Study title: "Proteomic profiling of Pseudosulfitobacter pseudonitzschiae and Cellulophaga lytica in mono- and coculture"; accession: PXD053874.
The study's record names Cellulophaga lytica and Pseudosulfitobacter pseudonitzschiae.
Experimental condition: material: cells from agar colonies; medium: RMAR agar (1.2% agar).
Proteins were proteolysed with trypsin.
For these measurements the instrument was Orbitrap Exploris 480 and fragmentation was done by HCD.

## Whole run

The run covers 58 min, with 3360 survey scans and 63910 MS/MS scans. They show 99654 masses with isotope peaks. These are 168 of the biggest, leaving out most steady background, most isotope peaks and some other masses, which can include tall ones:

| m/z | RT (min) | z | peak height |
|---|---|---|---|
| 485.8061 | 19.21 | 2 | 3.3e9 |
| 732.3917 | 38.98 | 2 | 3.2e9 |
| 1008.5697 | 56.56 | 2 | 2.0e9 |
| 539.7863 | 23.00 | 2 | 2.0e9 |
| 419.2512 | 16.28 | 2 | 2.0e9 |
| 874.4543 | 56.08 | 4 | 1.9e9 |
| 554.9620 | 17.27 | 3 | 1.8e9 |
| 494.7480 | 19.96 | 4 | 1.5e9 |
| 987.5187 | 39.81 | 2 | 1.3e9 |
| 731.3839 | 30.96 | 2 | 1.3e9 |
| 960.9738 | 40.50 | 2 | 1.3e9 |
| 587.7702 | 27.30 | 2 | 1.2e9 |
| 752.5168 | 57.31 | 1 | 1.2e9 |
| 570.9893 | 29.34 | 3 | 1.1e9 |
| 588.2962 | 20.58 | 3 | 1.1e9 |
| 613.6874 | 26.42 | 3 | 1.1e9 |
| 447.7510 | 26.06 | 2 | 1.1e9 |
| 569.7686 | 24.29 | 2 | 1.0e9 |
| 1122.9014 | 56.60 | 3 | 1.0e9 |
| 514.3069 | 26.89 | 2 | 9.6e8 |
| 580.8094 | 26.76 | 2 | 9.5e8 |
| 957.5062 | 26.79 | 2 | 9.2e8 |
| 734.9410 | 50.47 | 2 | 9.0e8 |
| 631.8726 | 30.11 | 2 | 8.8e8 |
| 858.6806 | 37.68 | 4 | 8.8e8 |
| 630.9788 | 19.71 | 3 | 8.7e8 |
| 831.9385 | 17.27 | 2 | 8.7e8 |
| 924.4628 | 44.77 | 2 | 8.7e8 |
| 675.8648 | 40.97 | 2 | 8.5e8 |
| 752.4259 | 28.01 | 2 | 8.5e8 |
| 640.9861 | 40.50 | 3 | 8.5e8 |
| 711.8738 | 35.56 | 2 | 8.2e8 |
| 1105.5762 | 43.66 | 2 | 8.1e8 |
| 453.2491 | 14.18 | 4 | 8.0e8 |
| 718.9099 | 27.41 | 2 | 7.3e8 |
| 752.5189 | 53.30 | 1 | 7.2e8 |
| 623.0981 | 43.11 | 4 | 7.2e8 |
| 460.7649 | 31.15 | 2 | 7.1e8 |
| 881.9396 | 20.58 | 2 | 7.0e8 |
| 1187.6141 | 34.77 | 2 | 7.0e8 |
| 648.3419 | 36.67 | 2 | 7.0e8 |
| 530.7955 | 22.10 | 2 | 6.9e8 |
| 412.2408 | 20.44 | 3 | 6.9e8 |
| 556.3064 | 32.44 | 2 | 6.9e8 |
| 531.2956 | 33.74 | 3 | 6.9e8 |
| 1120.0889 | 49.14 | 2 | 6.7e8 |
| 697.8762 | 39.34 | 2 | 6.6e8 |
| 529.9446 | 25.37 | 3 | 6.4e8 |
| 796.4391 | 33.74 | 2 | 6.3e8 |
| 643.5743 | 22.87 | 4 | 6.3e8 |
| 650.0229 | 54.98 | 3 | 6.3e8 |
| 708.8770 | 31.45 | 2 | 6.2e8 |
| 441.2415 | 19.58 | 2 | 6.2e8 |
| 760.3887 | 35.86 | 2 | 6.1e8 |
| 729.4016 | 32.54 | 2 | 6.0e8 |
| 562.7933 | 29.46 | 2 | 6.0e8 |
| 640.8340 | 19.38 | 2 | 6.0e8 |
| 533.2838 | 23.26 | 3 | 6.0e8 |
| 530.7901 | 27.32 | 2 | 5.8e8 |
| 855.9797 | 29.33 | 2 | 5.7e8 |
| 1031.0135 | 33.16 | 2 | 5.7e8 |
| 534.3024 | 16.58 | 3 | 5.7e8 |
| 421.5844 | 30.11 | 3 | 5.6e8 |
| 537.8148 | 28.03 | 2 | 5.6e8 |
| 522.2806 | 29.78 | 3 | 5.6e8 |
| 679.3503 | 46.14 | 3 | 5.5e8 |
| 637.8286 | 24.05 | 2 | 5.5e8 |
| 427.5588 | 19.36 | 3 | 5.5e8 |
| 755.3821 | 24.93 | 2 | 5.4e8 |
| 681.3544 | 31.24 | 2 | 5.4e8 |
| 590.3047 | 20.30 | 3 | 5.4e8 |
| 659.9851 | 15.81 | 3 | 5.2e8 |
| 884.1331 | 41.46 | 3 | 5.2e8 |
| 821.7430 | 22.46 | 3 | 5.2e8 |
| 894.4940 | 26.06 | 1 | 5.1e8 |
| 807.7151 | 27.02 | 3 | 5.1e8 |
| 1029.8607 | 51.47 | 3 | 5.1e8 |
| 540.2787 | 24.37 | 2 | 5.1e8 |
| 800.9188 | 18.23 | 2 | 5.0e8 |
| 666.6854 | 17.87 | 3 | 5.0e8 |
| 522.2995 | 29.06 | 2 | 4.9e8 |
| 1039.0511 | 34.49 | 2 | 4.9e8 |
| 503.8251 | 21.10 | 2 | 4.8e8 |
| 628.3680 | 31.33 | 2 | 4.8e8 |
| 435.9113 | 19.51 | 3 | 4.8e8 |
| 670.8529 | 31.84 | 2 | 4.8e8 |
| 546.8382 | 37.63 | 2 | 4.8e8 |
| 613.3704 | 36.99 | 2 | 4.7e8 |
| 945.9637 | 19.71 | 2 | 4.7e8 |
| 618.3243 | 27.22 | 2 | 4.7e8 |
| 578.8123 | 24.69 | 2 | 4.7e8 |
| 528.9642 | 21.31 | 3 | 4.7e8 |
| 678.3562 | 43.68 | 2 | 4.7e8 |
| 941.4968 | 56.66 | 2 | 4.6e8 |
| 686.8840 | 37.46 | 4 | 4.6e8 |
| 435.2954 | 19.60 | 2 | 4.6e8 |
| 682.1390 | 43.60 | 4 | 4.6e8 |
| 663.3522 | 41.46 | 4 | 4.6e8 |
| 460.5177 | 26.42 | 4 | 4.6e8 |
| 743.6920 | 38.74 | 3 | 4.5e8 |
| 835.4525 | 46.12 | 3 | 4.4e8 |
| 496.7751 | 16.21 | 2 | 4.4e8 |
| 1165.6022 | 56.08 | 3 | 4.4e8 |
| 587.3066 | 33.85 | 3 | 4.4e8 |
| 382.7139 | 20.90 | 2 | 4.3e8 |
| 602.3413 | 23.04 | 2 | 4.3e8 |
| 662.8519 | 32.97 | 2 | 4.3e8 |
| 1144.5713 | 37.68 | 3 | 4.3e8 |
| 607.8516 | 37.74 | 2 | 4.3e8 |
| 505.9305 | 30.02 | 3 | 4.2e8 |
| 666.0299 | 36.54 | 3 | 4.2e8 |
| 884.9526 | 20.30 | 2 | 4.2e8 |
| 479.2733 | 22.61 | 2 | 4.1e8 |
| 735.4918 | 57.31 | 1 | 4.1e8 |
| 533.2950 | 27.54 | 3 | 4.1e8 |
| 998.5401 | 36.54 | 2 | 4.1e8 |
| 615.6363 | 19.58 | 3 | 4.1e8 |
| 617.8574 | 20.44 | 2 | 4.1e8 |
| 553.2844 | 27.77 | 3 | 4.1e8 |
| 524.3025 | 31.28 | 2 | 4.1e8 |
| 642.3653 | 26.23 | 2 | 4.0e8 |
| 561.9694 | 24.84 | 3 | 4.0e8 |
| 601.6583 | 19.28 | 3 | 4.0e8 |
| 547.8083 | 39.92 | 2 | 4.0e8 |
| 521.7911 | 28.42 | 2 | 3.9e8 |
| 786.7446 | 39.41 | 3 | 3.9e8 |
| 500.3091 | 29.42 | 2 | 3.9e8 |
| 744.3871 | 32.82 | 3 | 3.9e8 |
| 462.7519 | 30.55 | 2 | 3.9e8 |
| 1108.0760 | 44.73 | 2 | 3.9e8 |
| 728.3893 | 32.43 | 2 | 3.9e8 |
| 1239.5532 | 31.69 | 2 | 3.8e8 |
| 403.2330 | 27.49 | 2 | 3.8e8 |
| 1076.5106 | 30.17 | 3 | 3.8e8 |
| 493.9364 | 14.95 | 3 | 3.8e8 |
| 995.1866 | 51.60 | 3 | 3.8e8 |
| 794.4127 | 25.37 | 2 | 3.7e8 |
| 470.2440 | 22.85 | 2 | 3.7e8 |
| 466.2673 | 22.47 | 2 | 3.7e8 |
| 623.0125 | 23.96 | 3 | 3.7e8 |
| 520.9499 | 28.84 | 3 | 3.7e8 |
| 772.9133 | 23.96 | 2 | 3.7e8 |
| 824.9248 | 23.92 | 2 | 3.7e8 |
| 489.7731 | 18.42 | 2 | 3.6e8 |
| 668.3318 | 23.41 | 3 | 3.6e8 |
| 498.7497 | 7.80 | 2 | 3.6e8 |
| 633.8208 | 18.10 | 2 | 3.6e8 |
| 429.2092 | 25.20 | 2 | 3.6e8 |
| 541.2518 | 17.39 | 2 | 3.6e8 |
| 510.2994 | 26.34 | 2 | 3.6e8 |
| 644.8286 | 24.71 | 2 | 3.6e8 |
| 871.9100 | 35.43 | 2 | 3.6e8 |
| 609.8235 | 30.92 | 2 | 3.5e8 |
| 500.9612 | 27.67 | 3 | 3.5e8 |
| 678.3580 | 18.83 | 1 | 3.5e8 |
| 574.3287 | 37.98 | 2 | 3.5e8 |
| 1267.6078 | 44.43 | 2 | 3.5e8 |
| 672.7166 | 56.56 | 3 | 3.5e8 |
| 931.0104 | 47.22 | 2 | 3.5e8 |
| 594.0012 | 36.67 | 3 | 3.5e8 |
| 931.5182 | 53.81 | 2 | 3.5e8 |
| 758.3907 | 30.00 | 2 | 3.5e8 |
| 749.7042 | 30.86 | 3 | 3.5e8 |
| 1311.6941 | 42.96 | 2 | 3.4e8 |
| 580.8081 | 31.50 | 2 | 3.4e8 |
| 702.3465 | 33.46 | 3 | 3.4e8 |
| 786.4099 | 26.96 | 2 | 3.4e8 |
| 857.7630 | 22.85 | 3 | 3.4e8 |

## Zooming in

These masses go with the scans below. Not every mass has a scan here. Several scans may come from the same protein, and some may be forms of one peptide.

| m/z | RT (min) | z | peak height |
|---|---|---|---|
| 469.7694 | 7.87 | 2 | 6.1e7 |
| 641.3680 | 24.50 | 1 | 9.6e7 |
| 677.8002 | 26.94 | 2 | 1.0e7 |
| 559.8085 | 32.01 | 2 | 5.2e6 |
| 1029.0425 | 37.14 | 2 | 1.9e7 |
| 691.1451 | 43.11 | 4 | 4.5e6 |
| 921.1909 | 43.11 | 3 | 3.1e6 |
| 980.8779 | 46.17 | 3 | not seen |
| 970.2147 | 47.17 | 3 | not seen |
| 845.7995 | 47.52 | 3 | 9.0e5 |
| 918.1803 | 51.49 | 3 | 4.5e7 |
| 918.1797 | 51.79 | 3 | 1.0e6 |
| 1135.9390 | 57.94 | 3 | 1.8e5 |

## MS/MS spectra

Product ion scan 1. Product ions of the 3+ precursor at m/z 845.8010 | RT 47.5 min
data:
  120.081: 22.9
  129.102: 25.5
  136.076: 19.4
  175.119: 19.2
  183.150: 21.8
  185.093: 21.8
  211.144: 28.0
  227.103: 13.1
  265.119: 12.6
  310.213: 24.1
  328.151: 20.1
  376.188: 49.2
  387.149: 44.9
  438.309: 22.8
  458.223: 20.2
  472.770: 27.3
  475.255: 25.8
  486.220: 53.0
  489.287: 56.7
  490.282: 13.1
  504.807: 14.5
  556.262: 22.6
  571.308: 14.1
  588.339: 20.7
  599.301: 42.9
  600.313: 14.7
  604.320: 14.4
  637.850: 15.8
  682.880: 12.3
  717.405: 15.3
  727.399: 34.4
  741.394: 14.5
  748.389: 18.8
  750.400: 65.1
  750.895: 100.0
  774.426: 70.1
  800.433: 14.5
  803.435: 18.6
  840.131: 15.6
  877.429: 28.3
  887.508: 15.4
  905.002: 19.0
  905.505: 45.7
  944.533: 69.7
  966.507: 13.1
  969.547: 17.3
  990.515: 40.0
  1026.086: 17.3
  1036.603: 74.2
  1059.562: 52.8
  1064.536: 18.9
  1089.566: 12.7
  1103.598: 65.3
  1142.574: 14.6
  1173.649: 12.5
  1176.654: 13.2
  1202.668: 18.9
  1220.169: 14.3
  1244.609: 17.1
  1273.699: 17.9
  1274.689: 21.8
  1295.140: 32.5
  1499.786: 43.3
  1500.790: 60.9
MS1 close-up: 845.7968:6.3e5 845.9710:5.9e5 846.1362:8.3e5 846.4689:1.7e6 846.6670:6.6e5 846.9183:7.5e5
Match: PSSDVLKPIVPETLDGLGLDWKR (99%)
Protein: Uroporphyrinogen III synthase HEM4 (Celly_0988, F0RE55)
Matched peaks: {"y13^2 13C": 750.90, "b10": 1036.60, "y6": 774.43, "y8": 944.53, "y13^2": 750.40, "y13 13C": 1500.79, "y3": 489.29, "b5": 486.22, "y9": 1059.56, "b4": 387.15, "y13": 1499.79, "b6": 599.30, "b7": 727.40, "int(PI)": 211.14, "y8^2": 472.77, "int(PIV)": 310.21, "int(VLKP)": 438.31, "int(PETLD)": 556.26, "int(PI-CO)": 183.15, "b2": 185.09, "a5": 458.22, "int(PET)": 328.15, "y1": 175.12, "y16^2": 905.00, "y11": 1273.70, "precursor-NH3^3": 840.13, "y7": 887.51, "y5": 717.41, "y13-H2O^2": 741.39, "y4": 604.32, "a6": 571.31, "int(PE)": 227.10}

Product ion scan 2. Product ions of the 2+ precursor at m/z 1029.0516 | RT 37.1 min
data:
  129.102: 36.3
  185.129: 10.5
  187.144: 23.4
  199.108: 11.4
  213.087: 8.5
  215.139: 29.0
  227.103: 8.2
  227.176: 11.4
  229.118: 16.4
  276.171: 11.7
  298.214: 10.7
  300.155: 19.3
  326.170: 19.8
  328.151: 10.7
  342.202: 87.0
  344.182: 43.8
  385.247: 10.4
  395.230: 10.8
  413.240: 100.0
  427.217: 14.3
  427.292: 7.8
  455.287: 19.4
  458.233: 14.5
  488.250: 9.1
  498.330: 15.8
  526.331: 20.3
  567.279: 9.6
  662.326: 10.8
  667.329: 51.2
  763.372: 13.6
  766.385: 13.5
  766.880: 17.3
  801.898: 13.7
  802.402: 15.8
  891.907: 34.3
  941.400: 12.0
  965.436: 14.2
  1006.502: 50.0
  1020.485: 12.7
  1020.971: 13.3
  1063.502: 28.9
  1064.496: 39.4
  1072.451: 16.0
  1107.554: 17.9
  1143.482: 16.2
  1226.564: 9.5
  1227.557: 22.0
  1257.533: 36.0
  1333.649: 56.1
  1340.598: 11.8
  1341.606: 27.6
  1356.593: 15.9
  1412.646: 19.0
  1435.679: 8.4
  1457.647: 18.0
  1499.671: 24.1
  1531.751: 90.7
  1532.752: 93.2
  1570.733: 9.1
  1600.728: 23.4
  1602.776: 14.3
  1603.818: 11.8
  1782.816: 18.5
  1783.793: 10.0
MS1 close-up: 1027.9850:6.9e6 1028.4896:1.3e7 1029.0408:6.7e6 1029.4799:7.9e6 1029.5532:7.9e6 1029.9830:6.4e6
Match: IDILAPTPETPSMTMALQK (85%); or another sequence or form (15%)
Protein: Uroporphyrinogen III synthase HEM4 (Celly_0988, F0RE55)
Matched peaks: {"int(DILA)": 413.24, "y14 13C": 1532.75, "y14": 1531.75, "b3": 342.20, "y12": 1333.65, "y12^2": 667.33, "y9": 1006.50, "y1-H2O": 129.10, "b4": 455.29, "y10": 1107.55, "y14^2 13C": 766.88, "b2": 229.12, "y15^2 13C": 802.40, "y15": 1602.78, "y15^2": 801.90, "y14^2": 766.39, "int(ILA)": 298.21, "int(TPE)": 328.15, "a4": 427.29}

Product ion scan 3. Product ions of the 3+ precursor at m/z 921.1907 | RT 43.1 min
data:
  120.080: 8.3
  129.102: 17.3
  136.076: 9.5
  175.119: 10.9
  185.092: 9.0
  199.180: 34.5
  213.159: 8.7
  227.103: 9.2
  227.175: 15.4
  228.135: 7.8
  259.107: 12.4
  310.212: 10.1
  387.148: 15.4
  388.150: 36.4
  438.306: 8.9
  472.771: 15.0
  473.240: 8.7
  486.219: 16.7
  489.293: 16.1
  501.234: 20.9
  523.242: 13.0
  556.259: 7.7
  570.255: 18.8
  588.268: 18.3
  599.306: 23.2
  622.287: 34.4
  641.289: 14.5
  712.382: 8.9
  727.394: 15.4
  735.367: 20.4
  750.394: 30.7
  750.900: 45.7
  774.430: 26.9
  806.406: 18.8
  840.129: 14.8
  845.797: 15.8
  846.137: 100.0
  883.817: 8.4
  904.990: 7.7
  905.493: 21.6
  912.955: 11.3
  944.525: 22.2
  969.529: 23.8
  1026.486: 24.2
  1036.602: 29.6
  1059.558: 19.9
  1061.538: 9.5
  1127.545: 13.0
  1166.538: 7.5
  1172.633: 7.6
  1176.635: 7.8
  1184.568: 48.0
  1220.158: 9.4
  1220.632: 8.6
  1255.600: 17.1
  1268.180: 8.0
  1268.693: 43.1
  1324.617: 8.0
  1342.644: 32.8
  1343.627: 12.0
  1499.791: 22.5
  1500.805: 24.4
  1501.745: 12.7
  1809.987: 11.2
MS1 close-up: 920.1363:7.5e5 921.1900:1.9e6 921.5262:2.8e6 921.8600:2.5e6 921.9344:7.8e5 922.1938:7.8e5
Compared with scan 1, the neutral mass is about 226.17 Da heavier. Shared peaks include scan 1's y3, y6, y8, y8^2, y9, y13, y13^2 and y16^2. Moved by the same mass: scan 1's b5 to 712.38 (b7 here).
Match: LLPSSDVLKPIVPETLDGLGLDWKR (90%)
Protein: Uroporphyrinogen III synthase HEM4 (Celly_0988, F0RE55)
Matched peaks: {"y13^2 13C": 750.90, "a2": 199.18, "y13^2": 750.39, "y6": 774.43, "y13 13C": 1500.81, "int(PSSDVL)": 599.31, "y13": 1499.79, "y8": 944.53, "y9": 1059.56, "int(PSSDV)": 486.22, "y3": 489.29, "y23^3": 845.80, "b2": 227.18, "int(PSSD)": 387.15, "y8^2": 472.77, "y1": 175.12, "int(PIV)": 310.21, "int(VLKP)": 438.31, "b7": 712.38, "y23^2": 1268.18, "int(GLG)": 228.14, "y16^2": 904.99, "int(PETLD)": 556.26, "y10": 1172.63}

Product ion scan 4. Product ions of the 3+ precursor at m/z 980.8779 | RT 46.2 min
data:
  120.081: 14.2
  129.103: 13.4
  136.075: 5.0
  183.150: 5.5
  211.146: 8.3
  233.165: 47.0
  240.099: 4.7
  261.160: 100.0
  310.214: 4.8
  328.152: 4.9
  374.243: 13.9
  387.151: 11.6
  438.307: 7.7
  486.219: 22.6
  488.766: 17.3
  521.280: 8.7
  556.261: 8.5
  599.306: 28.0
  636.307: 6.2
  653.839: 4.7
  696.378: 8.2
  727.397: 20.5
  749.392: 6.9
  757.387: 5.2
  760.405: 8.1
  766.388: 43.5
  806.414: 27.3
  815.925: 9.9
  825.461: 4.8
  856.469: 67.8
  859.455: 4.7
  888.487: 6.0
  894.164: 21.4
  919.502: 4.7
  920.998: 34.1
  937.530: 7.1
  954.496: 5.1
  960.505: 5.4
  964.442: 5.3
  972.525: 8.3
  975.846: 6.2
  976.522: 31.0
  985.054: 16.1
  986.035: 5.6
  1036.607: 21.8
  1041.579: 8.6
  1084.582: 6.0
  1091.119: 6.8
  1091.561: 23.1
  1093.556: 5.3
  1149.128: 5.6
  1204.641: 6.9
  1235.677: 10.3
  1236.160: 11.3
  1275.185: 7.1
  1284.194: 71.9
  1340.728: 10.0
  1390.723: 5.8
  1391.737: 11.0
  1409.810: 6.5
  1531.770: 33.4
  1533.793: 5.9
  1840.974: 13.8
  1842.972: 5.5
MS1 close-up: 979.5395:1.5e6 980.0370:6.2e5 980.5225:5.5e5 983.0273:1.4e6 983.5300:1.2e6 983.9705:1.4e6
Match: FLLPSSDVLKPIVPETLDGLGLDW(diox)KR (90%)
Protein: Uroporphyrinogen III synthase HEM4 (Celly_0988, F0RE55)
Matched peaks: {"b2": 261.16, "y23^2": 1284.19, "a2": 233.17, "y13^2": 766.39, "y16^2": 921.00, "y13": 1531.77, "y8": 976.52, "int(PSSDVL)": 599.31, "y6": 806.41, "y9": 1091.56, "int(PSSDV)": 486.22, "y8^2": 488.77, "y17^2": 985.05, "Imm-F": 120.08, "b3": 374.24, "y16": 1840.97, "int(PSSD)": 387.15, "y22^2": 1235.68, "y24^2": 1340.73, "y14^2": 815.93, "y3": 521.28, "y18^2": 1041.58, "int(PETLD)": 556.26, "b9": 972.53, "int(LP)": 211.15, "int(VLKP)": 438.31, "y23-H2O^2": 1275.19, "y10": 1204.64, "y5": 749.39, "y19^2": 1091.12, "y4": 636.31, "int(LP-CO)": 183.15, "y13-H2O^2": 757.39, "int(PET)": 328.15, "int(PIV)": 310.21, "y7": 919.50, "b8": 859.46}

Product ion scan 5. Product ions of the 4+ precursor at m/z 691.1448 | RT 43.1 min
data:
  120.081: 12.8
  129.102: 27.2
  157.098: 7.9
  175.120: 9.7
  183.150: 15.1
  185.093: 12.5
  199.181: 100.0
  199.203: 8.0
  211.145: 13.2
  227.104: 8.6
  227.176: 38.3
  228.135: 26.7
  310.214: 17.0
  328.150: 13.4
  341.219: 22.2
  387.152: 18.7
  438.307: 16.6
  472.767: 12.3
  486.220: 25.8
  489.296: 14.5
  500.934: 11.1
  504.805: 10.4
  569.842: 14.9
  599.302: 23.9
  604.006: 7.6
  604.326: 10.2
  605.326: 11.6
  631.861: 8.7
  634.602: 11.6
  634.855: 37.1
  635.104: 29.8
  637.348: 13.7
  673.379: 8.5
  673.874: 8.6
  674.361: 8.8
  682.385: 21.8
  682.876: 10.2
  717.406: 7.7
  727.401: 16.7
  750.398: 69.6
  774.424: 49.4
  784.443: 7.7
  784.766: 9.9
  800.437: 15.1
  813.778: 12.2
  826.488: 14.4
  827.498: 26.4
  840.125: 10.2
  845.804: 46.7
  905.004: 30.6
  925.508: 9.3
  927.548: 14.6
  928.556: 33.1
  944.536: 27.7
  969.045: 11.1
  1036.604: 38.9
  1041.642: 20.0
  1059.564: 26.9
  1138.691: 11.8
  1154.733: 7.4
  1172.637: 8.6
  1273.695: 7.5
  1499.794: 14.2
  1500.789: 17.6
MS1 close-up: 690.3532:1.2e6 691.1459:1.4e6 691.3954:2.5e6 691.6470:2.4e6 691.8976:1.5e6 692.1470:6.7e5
Same neutral mass as scan 3, at another charge and at about the same time. Recurring here: scan 3's y8, y8^2, y9, y10, y13, y13^2, y16^2 and y23^3.
Match: LLPSSDVLKPIVPETLDGLGLDWKR (99%)
Protein: Uroporphyrinogen III synthase HEM4 (Celly_0988, F0RE55)
Matched peaks: {"a2": 199.18, "y13^2": 750.40, "y6": 774.42, "y23^3": 845.80, "b2": 227.18, "y16^2": 905.00, "y8": 944.54, "y9": 1059.56, "int(GLG)": 228.14, "int(PSSDV)": 486.22, "int(PSSDVL)": 599.30, "int(GLGL)": 341.22, "int(PSSD)": 387.15, "y13 13C": 1500.79, "int(PIV)": 310.21, "int(VLKP)": 438.31, "int(LP-CO)": 183.15, "y3": 489.30, "y13": 1499.79, "y11^2": 637.35, "int(PET)": 328.15, "int(LP)": 211.15, "int(PS)": 185.09, "y8^2": 472.77, "y23^4": 634.60, "y17^2": 969.05, "y4": 604.33, "y1": 175.12, "int(PE)": 227.10, "y10": 1172.64, "int(PS-CO)": 157.10, "y21^3": 784.44, "y5": 717.41, "y11": 1273.70}

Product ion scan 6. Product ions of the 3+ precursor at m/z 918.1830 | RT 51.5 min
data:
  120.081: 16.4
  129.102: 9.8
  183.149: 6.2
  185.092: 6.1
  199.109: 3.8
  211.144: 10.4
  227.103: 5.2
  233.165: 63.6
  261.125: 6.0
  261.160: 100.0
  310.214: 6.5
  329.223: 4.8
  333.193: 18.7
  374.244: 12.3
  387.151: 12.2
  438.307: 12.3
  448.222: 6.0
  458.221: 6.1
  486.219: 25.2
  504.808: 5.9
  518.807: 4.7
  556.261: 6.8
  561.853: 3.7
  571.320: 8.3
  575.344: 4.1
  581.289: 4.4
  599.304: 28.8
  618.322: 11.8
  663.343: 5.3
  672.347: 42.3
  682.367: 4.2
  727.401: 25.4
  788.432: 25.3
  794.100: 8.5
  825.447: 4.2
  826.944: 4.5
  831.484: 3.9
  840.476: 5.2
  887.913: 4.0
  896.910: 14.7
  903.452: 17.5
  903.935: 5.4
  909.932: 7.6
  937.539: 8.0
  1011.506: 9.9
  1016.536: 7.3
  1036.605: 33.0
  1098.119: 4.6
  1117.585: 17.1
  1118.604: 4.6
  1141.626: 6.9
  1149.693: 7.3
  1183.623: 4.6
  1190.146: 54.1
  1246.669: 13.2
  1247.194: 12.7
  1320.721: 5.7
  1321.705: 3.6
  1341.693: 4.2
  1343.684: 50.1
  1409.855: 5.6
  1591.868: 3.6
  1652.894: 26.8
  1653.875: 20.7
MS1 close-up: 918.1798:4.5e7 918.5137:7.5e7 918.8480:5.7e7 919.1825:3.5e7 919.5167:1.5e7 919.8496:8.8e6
Against scan 4, this peptide measures about 188.08 Da lighter. The peaks in common include that scan's b2 and b3. Moved by the same mass: scan 4's y3 to 333.19 (y2 here), y4 to 448.22 (y3 here), y6 to 618.32 (y5 here), y8 to 788.43 (y7 here), y10 to 1016.54 (y9 here).
Match: FLLPSSDVLKPIVPETLDGLGLDWK (99%)
Protein: Uroporphyrinogen III synthase HEM4 (Celly_0988, F0RE55)
Matched peaks: {"b2": 261.16, "a2": 233.17, "y22^2": 1190.15, "y12": 1343.68, "y12^2": 672.35, "int(PSSDVL)": 599.30, "y15": 1652.89, "y7": 788.43, "int(PSSDV)": 486.22, "y2": 333.19, "y8": 903.45, "y10": 1117.59, "Imm-F": 120.08, "y23^2": 1246.67, "int(VLKP)": 438.31, "b3": 374.24, "int(PSSD)": 387.15, "y5": 618.32, "int(LP)": 211.14, "y1-H2O": 129.10, "y9": 1016.54, "y21^2": 1141.63, "int(PETLD)": 556.26, "int(PIV)": 310.21, "int(LP-CO)": 183.15, "int(PS)": 185.09, "y3": 448.22, "b13": 1409.86, "y12-H2O^2": 663.34, "int(PE)": 227.10, "y20^2": 1098.12, "y15^2": 826.94, "int(PE-CO)": 199.11}

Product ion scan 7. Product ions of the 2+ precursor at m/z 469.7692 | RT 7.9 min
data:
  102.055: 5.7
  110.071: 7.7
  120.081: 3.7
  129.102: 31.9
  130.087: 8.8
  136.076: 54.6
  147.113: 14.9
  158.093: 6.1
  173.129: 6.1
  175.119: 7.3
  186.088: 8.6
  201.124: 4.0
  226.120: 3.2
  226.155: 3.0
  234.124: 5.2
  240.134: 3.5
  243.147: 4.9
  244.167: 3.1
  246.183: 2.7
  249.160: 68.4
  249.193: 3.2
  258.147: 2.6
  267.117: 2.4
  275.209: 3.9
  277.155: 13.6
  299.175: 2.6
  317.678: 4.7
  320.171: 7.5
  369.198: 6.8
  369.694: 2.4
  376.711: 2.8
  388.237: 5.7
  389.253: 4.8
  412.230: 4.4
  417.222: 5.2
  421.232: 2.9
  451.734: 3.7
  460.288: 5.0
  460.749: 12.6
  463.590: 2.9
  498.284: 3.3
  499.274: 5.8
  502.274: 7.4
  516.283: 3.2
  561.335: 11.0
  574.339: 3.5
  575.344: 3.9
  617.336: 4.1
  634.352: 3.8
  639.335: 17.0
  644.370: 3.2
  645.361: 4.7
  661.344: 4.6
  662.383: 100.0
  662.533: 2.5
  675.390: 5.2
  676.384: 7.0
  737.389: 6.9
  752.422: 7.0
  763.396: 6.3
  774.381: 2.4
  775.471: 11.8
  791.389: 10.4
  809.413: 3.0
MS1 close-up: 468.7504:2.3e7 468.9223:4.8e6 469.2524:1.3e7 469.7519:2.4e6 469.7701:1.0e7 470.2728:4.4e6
Match: YITTANKK (99%)
Protein: Uroporphyrinogen III synthase HEM4 (Celly_0988, F0RE55)
Matched peaks: {"y6": 662.38, "a2": 249.16, "Imm-Y": 136.08, "y1-H2O": 129.10, "y1": 147.11, "b2": 277.16, "y7": 775.47, "y5": 561.34, "y1-NH3": 130.09, "int(AN)": 186.09, "int(AN-CO)": 158.09, "y7^2": 388.24, "y4": 460.29, "int(NK)": 243.15, "y3": 389.25, "y6-NH3": 645.36, "y2": 275.21, "y6-H2O": 644.37}

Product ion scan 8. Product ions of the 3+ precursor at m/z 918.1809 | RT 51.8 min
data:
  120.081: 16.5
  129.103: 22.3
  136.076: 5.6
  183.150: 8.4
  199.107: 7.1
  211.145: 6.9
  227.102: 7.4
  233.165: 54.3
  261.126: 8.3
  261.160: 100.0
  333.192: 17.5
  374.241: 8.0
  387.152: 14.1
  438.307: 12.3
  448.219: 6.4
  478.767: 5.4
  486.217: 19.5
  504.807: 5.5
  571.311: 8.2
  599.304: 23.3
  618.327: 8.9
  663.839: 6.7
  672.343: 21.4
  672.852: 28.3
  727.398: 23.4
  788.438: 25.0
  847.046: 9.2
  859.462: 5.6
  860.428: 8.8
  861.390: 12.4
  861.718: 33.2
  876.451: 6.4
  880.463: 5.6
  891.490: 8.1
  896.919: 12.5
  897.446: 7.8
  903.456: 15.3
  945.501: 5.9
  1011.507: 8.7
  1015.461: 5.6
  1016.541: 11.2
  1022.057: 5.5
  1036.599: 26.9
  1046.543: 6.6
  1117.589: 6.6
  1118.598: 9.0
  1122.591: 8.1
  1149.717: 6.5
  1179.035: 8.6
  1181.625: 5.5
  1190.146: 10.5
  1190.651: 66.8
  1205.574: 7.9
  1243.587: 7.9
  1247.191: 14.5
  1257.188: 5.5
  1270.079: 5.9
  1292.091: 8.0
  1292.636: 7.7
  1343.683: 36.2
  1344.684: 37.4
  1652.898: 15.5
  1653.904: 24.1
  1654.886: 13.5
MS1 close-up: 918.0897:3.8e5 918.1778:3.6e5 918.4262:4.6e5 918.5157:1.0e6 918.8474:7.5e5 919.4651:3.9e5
Same precursor as scan 6 and at about the same time. The peaks in common include that scan's y7, y8, y9, y10, y12, y12^2, y15 and y22^2.
Match: FLLPSSDVLKPIVPETLDGLGLDWK (99%)
Protein: Uroporphyrinogen III synthase HEM4 (Celly_0988, F0RE55)
Matched peaks: {"b2": 261.16, "a2": 233.17, "y12 13C": 1344.68, "y12": 1343.68, "y7": 788.44, "y15 13C": 1653.90, "int(PSSDVL)": 599.30, "y1-H2O": 129.10, "y12^2": 672.34, "int(PSSDV)": 486.22, "y2": 333.19, "Imm-F": 120.08, "y15": 1652.90, "y8": 903.46, "int(PSSD)": 387.15, "int(VLKP)": 438.31, "y9": 1016.54, "y22^2": 1190.15, "y10 13C": 1118.60, "y5": 618.33, "b3": 374.24, "y12-NH3^2": 663.84, "y10": 1117.59, "y3": 448.22, "b8": 859.46, "y22-NH3^2": 1181.63}

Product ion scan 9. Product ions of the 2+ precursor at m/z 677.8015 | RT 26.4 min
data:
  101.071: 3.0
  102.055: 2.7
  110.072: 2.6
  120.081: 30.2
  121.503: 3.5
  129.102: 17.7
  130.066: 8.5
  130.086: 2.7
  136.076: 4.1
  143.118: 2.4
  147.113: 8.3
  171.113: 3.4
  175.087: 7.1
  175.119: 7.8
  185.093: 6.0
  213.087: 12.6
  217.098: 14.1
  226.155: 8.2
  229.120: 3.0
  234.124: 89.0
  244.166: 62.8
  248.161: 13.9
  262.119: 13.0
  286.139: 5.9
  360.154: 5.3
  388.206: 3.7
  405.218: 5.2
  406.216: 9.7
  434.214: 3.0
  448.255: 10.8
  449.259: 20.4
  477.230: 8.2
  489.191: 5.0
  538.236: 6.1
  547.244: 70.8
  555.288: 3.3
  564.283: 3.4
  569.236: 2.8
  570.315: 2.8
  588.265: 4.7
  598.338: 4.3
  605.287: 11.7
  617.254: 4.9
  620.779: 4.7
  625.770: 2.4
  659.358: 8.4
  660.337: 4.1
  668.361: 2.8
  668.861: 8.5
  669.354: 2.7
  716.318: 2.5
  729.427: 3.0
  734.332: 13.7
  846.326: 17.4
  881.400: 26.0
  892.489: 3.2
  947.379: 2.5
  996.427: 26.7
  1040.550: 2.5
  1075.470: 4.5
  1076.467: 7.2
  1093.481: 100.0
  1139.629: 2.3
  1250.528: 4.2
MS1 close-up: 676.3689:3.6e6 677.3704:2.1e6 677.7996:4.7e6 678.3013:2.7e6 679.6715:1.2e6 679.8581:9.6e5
Match: NFPDFEQNDTK (99%)
Protein: Uroporphyrinogen III synthase HEM4 (Celly_0988, F0RE55)
Matched peaks: {"y9": 1093.48, "a2": 234.12, "y9^2": 547.24, "Imm-F": 120.08, "y8": 996.43, "y7": 881.40, "y1-H2O": 129.10, "y2": 248.16, "y6": 734.33, "b2": 262.12, "int(PD)": 213.09, "y5": 605.29, "y1": 147.11, "y4": 477.23, "y9-H2O^2": 538.24, "int(PD-CO)": 185.09, "int(FPD)": 360.15, "int(PDFEQ)": 617.25, "y10^2": 620.78, "y5-NH3": 588.27, "y9-H2O": 1075.47, "Imm-Q": 101.07, "y1-NH3": 130.09, "Imm-E": 102.06, "y6-H2O": 716.32}

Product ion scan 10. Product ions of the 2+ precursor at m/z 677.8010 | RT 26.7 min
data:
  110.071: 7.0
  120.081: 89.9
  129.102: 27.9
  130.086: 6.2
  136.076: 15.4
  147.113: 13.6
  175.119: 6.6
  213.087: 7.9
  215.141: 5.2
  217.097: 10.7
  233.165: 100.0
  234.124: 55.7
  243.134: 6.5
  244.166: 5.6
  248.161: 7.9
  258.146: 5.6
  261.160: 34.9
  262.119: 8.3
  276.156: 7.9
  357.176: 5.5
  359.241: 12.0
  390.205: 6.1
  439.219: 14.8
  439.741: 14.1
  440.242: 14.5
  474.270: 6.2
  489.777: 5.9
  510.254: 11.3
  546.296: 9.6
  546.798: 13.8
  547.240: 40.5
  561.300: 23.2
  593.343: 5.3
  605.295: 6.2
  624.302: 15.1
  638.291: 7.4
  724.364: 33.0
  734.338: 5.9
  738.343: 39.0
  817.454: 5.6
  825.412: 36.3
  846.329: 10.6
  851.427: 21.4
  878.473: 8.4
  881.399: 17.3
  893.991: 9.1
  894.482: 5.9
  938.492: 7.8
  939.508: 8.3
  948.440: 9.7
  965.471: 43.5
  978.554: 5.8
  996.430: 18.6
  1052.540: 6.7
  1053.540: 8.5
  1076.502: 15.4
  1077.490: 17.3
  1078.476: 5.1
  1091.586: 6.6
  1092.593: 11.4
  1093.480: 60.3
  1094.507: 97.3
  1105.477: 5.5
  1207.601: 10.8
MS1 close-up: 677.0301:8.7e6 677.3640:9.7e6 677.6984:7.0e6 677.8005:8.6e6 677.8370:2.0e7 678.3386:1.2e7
The same precursor as scan 9 and at about the same time. Shared peaks include scan 9's y1, y2, y5, y6, y7, y8, y9 and y9^2.
Match: NFPDFEQNDTK (99%)
Protein: Uroporphyrinogen III synthase HEM4 (Celly_0988, F0RE55)
Matched peaks: {"Imm-F": 120.08, "y9": 1093.48, "a2": 234.12, "y9^2": 547.24, "y1-H2O": 129.10, "y8": 996.43, "y7": 881.40, "y1": 147.11, "b2": 262.12, "y2": 248.16, "y1-NH3": 130.09, "y5": 605.30, "y6": 734.34}
Probably co-isolated: KIVDHVADVNLTYSDIAR, 3+, precursor 677.03. Ions: y1 175.12, y3 359.24, y4 474.27, y5 561.30, b5 593.34, y6 724.36, y7 825.41, b8 878.47, y8 938.49, y9 1052.54, b10 1091.59

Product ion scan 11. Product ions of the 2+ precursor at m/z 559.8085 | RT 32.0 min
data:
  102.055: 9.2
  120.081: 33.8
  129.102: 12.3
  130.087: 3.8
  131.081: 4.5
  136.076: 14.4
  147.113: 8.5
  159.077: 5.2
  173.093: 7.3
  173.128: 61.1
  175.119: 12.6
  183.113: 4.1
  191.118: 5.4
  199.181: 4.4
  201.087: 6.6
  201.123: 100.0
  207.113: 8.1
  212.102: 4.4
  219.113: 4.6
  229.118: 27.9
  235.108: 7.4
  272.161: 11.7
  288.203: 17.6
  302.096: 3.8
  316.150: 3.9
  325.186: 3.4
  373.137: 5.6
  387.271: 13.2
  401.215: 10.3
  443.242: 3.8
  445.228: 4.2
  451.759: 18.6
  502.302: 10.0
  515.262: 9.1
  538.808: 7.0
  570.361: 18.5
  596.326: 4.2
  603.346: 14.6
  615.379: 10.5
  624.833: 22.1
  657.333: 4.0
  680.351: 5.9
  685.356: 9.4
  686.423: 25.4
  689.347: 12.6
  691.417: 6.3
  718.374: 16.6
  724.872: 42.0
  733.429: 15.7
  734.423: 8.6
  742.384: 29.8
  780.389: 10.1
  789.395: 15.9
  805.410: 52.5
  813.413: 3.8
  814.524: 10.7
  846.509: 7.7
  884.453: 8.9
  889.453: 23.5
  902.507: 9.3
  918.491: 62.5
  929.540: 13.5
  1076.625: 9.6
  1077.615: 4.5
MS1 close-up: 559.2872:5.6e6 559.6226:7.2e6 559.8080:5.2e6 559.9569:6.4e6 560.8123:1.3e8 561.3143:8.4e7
Match: TVISDLSDLR (99%)
Protein: Uroporphyrinogen III synthase HEM4 (Celly_0988, F0RE55)
Matched peaks: {"b2": 201.12, "y8": 918.49, "a2": 173.13, "y7": 805.41, "y2": 288.20, "y6": 718.37, "y5": 603.35, "y1": 175.12, "b2-H2O": 183.11, "int(ISD)": 316.15}
Probably co-isolated: SALLYPLNVK, 2+, precursor 559.34. Ions: y1 147.11, b2 159.08, b3 272.16, y5 570.36, y6 733.43, y7 846.51

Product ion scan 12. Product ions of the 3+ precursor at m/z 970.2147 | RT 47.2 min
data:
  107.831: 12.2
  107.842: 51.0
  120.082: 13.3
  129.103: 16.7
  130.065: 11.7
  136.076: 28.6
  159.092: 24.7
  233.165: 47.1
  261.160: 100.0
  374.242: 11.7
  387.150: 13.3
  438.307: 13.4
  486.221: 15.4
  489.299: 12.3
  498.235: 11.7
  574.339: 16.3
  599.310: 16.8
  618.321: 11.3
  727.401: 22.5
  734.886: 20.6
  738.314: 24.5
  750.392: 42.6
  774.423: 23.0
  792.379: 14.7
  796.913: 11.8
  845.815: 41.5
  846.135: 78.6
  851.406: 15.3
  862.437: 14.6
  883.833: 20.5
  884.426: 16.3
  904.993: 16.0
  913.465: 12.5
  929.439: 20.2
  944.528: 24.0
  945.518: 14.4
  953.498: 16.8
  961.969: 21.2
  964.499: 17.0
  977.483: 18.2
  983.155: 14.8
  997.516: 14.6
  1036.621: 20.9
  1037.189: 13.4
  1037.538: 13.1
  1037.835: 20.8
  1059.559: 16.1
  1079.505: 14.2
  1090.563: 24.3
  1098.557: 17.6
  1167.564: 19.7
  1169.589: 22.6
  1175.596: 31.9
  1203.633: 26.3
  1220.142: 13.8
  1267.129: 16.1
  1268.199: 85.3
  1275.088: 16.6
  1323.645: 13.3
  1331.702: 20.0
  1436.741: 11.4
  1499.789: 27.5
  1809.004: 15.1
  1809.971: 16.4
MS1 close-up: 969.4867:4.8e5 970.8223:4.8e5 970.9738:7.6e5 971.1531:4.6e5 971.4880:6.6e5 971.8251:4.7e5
Against scan 4, this peptide measures about 31.99 Da lighter. The peaks in common include that scan's b2 and b3. Moved by the same mass: scan 4's y3 to 489.30, y6 to 774.42, y8 to 944.53, y9 to 1059.56, y13 to 1499.79.
Match: FLLPSSDVLKPIVPETLDGLGLDWKR (90%)
Protein: Uroporphyrinogen III synthase HEM4 (Celly_0988, F0RE55)
Matched peaks: {"b2": 261.16, "y23^2": 1268.20, "a2": 233.17, "y13^2": 750.39, "y13": 1499.79, "Imm-W": 159.09, "y8": 944.53, "y6": 774.42, "y9": 1059.56, "y16^2": 904.99, "int(PSSDV)": 486.22, "y16": 1809.00, "int(VLKP)": 438.31, "Imm-F": 120.08, "int(PSSD)": 387.15, "y3": 489.30, "b3": 374.24}

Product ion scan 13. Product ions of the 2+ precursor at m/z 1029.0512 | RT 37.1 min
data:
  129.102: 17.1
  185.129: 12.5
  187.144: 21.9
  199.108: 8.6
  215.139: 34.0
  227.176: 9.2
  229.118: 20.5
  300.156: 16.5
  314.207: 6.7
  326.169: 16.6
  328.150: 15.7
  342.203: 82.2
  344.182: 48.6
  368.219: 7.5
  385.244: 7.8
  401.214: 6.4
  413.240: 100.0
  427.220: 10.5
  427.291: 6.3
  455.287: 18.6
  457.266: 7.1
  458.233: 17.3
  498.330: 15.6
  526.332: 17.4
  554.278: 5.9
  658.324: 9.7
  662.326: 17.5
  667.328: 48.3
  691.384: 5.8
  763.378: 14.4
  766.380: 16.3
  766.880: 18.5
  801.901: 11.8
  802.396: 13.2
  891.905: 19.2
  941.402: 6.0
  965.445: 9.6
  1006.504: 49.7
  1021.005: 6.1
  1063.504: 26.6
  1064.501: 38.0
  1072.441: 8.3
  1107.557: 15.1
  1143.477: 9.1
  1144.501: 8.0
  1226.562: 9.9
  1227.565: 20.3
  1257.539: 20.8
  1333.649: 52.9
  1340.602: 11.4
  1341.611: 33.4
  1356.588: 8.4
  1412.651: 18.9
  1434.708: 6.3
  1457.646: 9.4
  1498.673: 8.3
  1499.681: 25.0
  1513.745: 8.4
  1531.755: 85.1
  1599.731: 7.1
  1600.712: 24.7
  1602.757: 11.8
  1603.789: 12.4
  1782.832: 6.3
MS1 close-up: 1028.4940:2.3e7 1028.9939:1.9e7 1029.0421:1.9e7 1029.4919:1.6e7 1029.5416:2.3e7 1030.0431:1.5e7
The same precursor as scan 2 and at about the same time. The peaks in common include that scan's b4, y9, y10, y12, y12^2, y14, y14^2 and y15^2.
Match: IDILAPTPETPSMTMALQK (90%)
Protein: Uroporphyrinogen III synthase HEM4 (Celly_0988, F0RE55)
Matched peaks: {"int(DILA)": 413.24, "y14": 1531.76, "b3": 342.20, "y12": 1333.65, "y9": 1006.50, "y12^2": 667.33, "b2": 229.12, "b4": 455.29, "y14^2 13C": 766.88, "b5": 526.33, "y1-H2O": 129.10, "y14^2": 766.38, "int(TPE)": 328.15, "a5": 498.33, "y10": 1107.56, "y15^2 13C": 802.40, "y15^2": 801.90, "y12-H2O^2": 658.32, "y14-H2O": 1513.75, "a3": 314.21, "a4": 427.29, "y13": 1434.71, "y10^2": 554.28, "y6": 691.38}

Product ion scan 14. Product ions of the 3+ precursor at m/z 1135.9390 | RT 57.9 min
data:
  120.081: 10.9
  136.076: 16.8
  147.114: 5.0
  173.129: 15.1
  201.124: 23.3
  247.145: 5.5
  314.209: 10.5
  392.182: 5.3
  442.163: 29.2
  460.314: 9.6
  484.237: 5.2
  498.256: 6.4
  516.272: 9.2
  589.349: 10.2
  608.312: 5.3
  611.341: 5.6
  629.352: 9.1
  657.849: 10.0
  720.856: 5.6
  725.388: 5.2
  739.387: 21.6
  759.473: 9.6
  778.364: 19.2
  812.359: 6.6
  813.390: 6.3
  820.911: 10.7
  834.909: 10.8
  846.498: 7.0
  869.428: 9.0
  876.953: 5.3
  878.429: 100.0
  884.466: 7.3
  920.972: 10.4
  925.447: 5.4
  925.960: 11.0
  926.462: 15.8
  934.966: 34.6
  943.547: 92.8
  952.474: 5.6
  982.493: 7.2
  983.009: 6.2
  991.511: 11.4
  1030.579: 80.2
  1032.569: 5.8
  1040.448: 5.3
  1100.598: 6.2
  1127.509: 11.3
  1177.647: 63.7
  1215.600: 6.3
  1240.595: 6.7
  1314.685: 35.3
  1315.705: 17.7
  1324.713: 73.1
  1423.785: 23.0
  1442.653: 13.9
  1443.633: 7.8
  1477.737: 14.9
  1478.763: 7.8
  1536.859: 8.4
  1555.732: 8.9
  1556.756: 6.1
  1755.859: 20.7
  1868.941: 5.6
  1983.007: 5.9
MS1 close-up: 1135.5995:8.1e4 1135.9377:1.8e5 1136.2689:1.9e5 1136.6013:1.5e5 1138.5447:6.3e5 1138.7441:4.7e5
Match: TVISDLSDLRDVYYDILVFFSPSGIESLLK with an M+1 precursor (99%)
Protein: Uroporphyrinogen III synthase HEM4 (Celly_0988, F0RE55)
Matched peaks: {"b15^2": 878.43, "y9": 943.55, "y10": 1030.58, "y12": 1324.71, "y11": 1177.65, "b12": 1314.69, "b16^2": 934.97, "int(YYD)": 442.16, "b2": 201.12, "y13": 1423.79, "b13^2": 739.39, "b15": 1755.86, "Imm-Y": 136.08, "b16-NH3^2": 926.46, "a2": 173.13, "b13": 1477.74, "b17^2": 991.51, "b16-H2O^2": 925.96, "Imm-F": 120.08, "b14^2": 820.91, "b3": 314.21, "y5": 589.35, "b12^2": 657.85, "y7": 759.47, "y4": 460.31, "b5": 516.27, "b6": 629.35, "b15-H2O^2": 869.43, "y14": 1536.86, "b17-H2O^2": 982.49, "y8": 846.50, "b5-H2O": 498.26, "b8-H2O": 813.39, "b11": 1215.60, "b10": 1100.60, "b17-NH3^2": 983.01, "b16": 1868.94, "b6-H2O": 611.34, "int(VF)": 247.15, "int(YDI)": 392.18, "b11^2": 608.31, "int(PSGIE)": 484.24, "y1": 147.11}

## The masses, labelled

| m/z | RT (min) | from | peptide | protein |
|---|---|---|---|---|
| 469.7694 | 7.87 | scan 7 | YITTANKK | Uroporphyrinogen III synthase HEM4 (F0RE55) |
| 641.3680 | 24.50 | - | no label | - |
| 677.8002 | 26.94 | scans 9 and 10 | NFPDFEQNDTK | Uroporphyrinogen III synthase HEM4 (F0RE55) |
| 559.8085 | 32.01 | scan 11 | TVISDLSDLR | Uroporphyrinogen III synthase HEM4 (F0RE55) |
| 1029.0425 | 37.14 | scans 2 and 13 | IDILAPTPETPSMTMALQK | Uroporphyrinogen III synthase HEM4 (F0RE55) |
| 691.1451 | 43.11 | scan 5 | LLPSSDVLKPIVPETLDGLGLDWKR | Uroporphyrinogen III synthase HEM4 (F0RE55) |
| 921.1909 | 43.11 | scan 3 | LLPSSDVLKPIVPETLDGLGLDWKR | Uroporphyrinogen III synthase HEM4 (F0RE55) |
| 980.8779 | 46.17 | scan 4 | FLLPSSDVLKPIVPETLDGLGLDW(diox)KR | Uroporphyrinogen III synthase HEM4 (F0RE55) |
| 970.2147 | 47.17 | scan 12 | FLLPSSDVLKPIVPETLDGLGLDWKR | Uroporphyrinogen III synthase HEM4 (F0RE55) |
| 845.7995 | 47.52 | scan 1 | PSSDVLKPIVPETLDGLGLDWKR | Uroporphyrinogen III synthase HEM4 (F0RE55) |
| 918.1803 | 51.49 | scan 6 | FLLPSSDVLKPIVPETLDGLGLDWK | Uroporphyrinogen III synthase HEM4 (F0RE55) |
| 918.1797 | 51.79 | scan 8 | FLLPSSDVLKPIVPETLDGLGLDWK | Uroporphyrinogen III synthase HEM4 (F0RE55) |
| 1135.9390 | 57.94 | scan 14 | TVISDLSDLRDVYYDILVFFSPSGIESLLK with an M+1 precursor | Uroporphyrinogen III synthase HEM4 (F0RE55) |

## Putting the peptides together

- Scans 1, 2, 3, 4, 5, 6, 7, 8, 9, 10, 11, 12, 13 and 14: 9 peptides of Uroporphyrinogen III synthase HEM4 (Celly_0988, F0RE55). These scans cover residues 134-159, 165-205 and 224-250 of its 250 residues.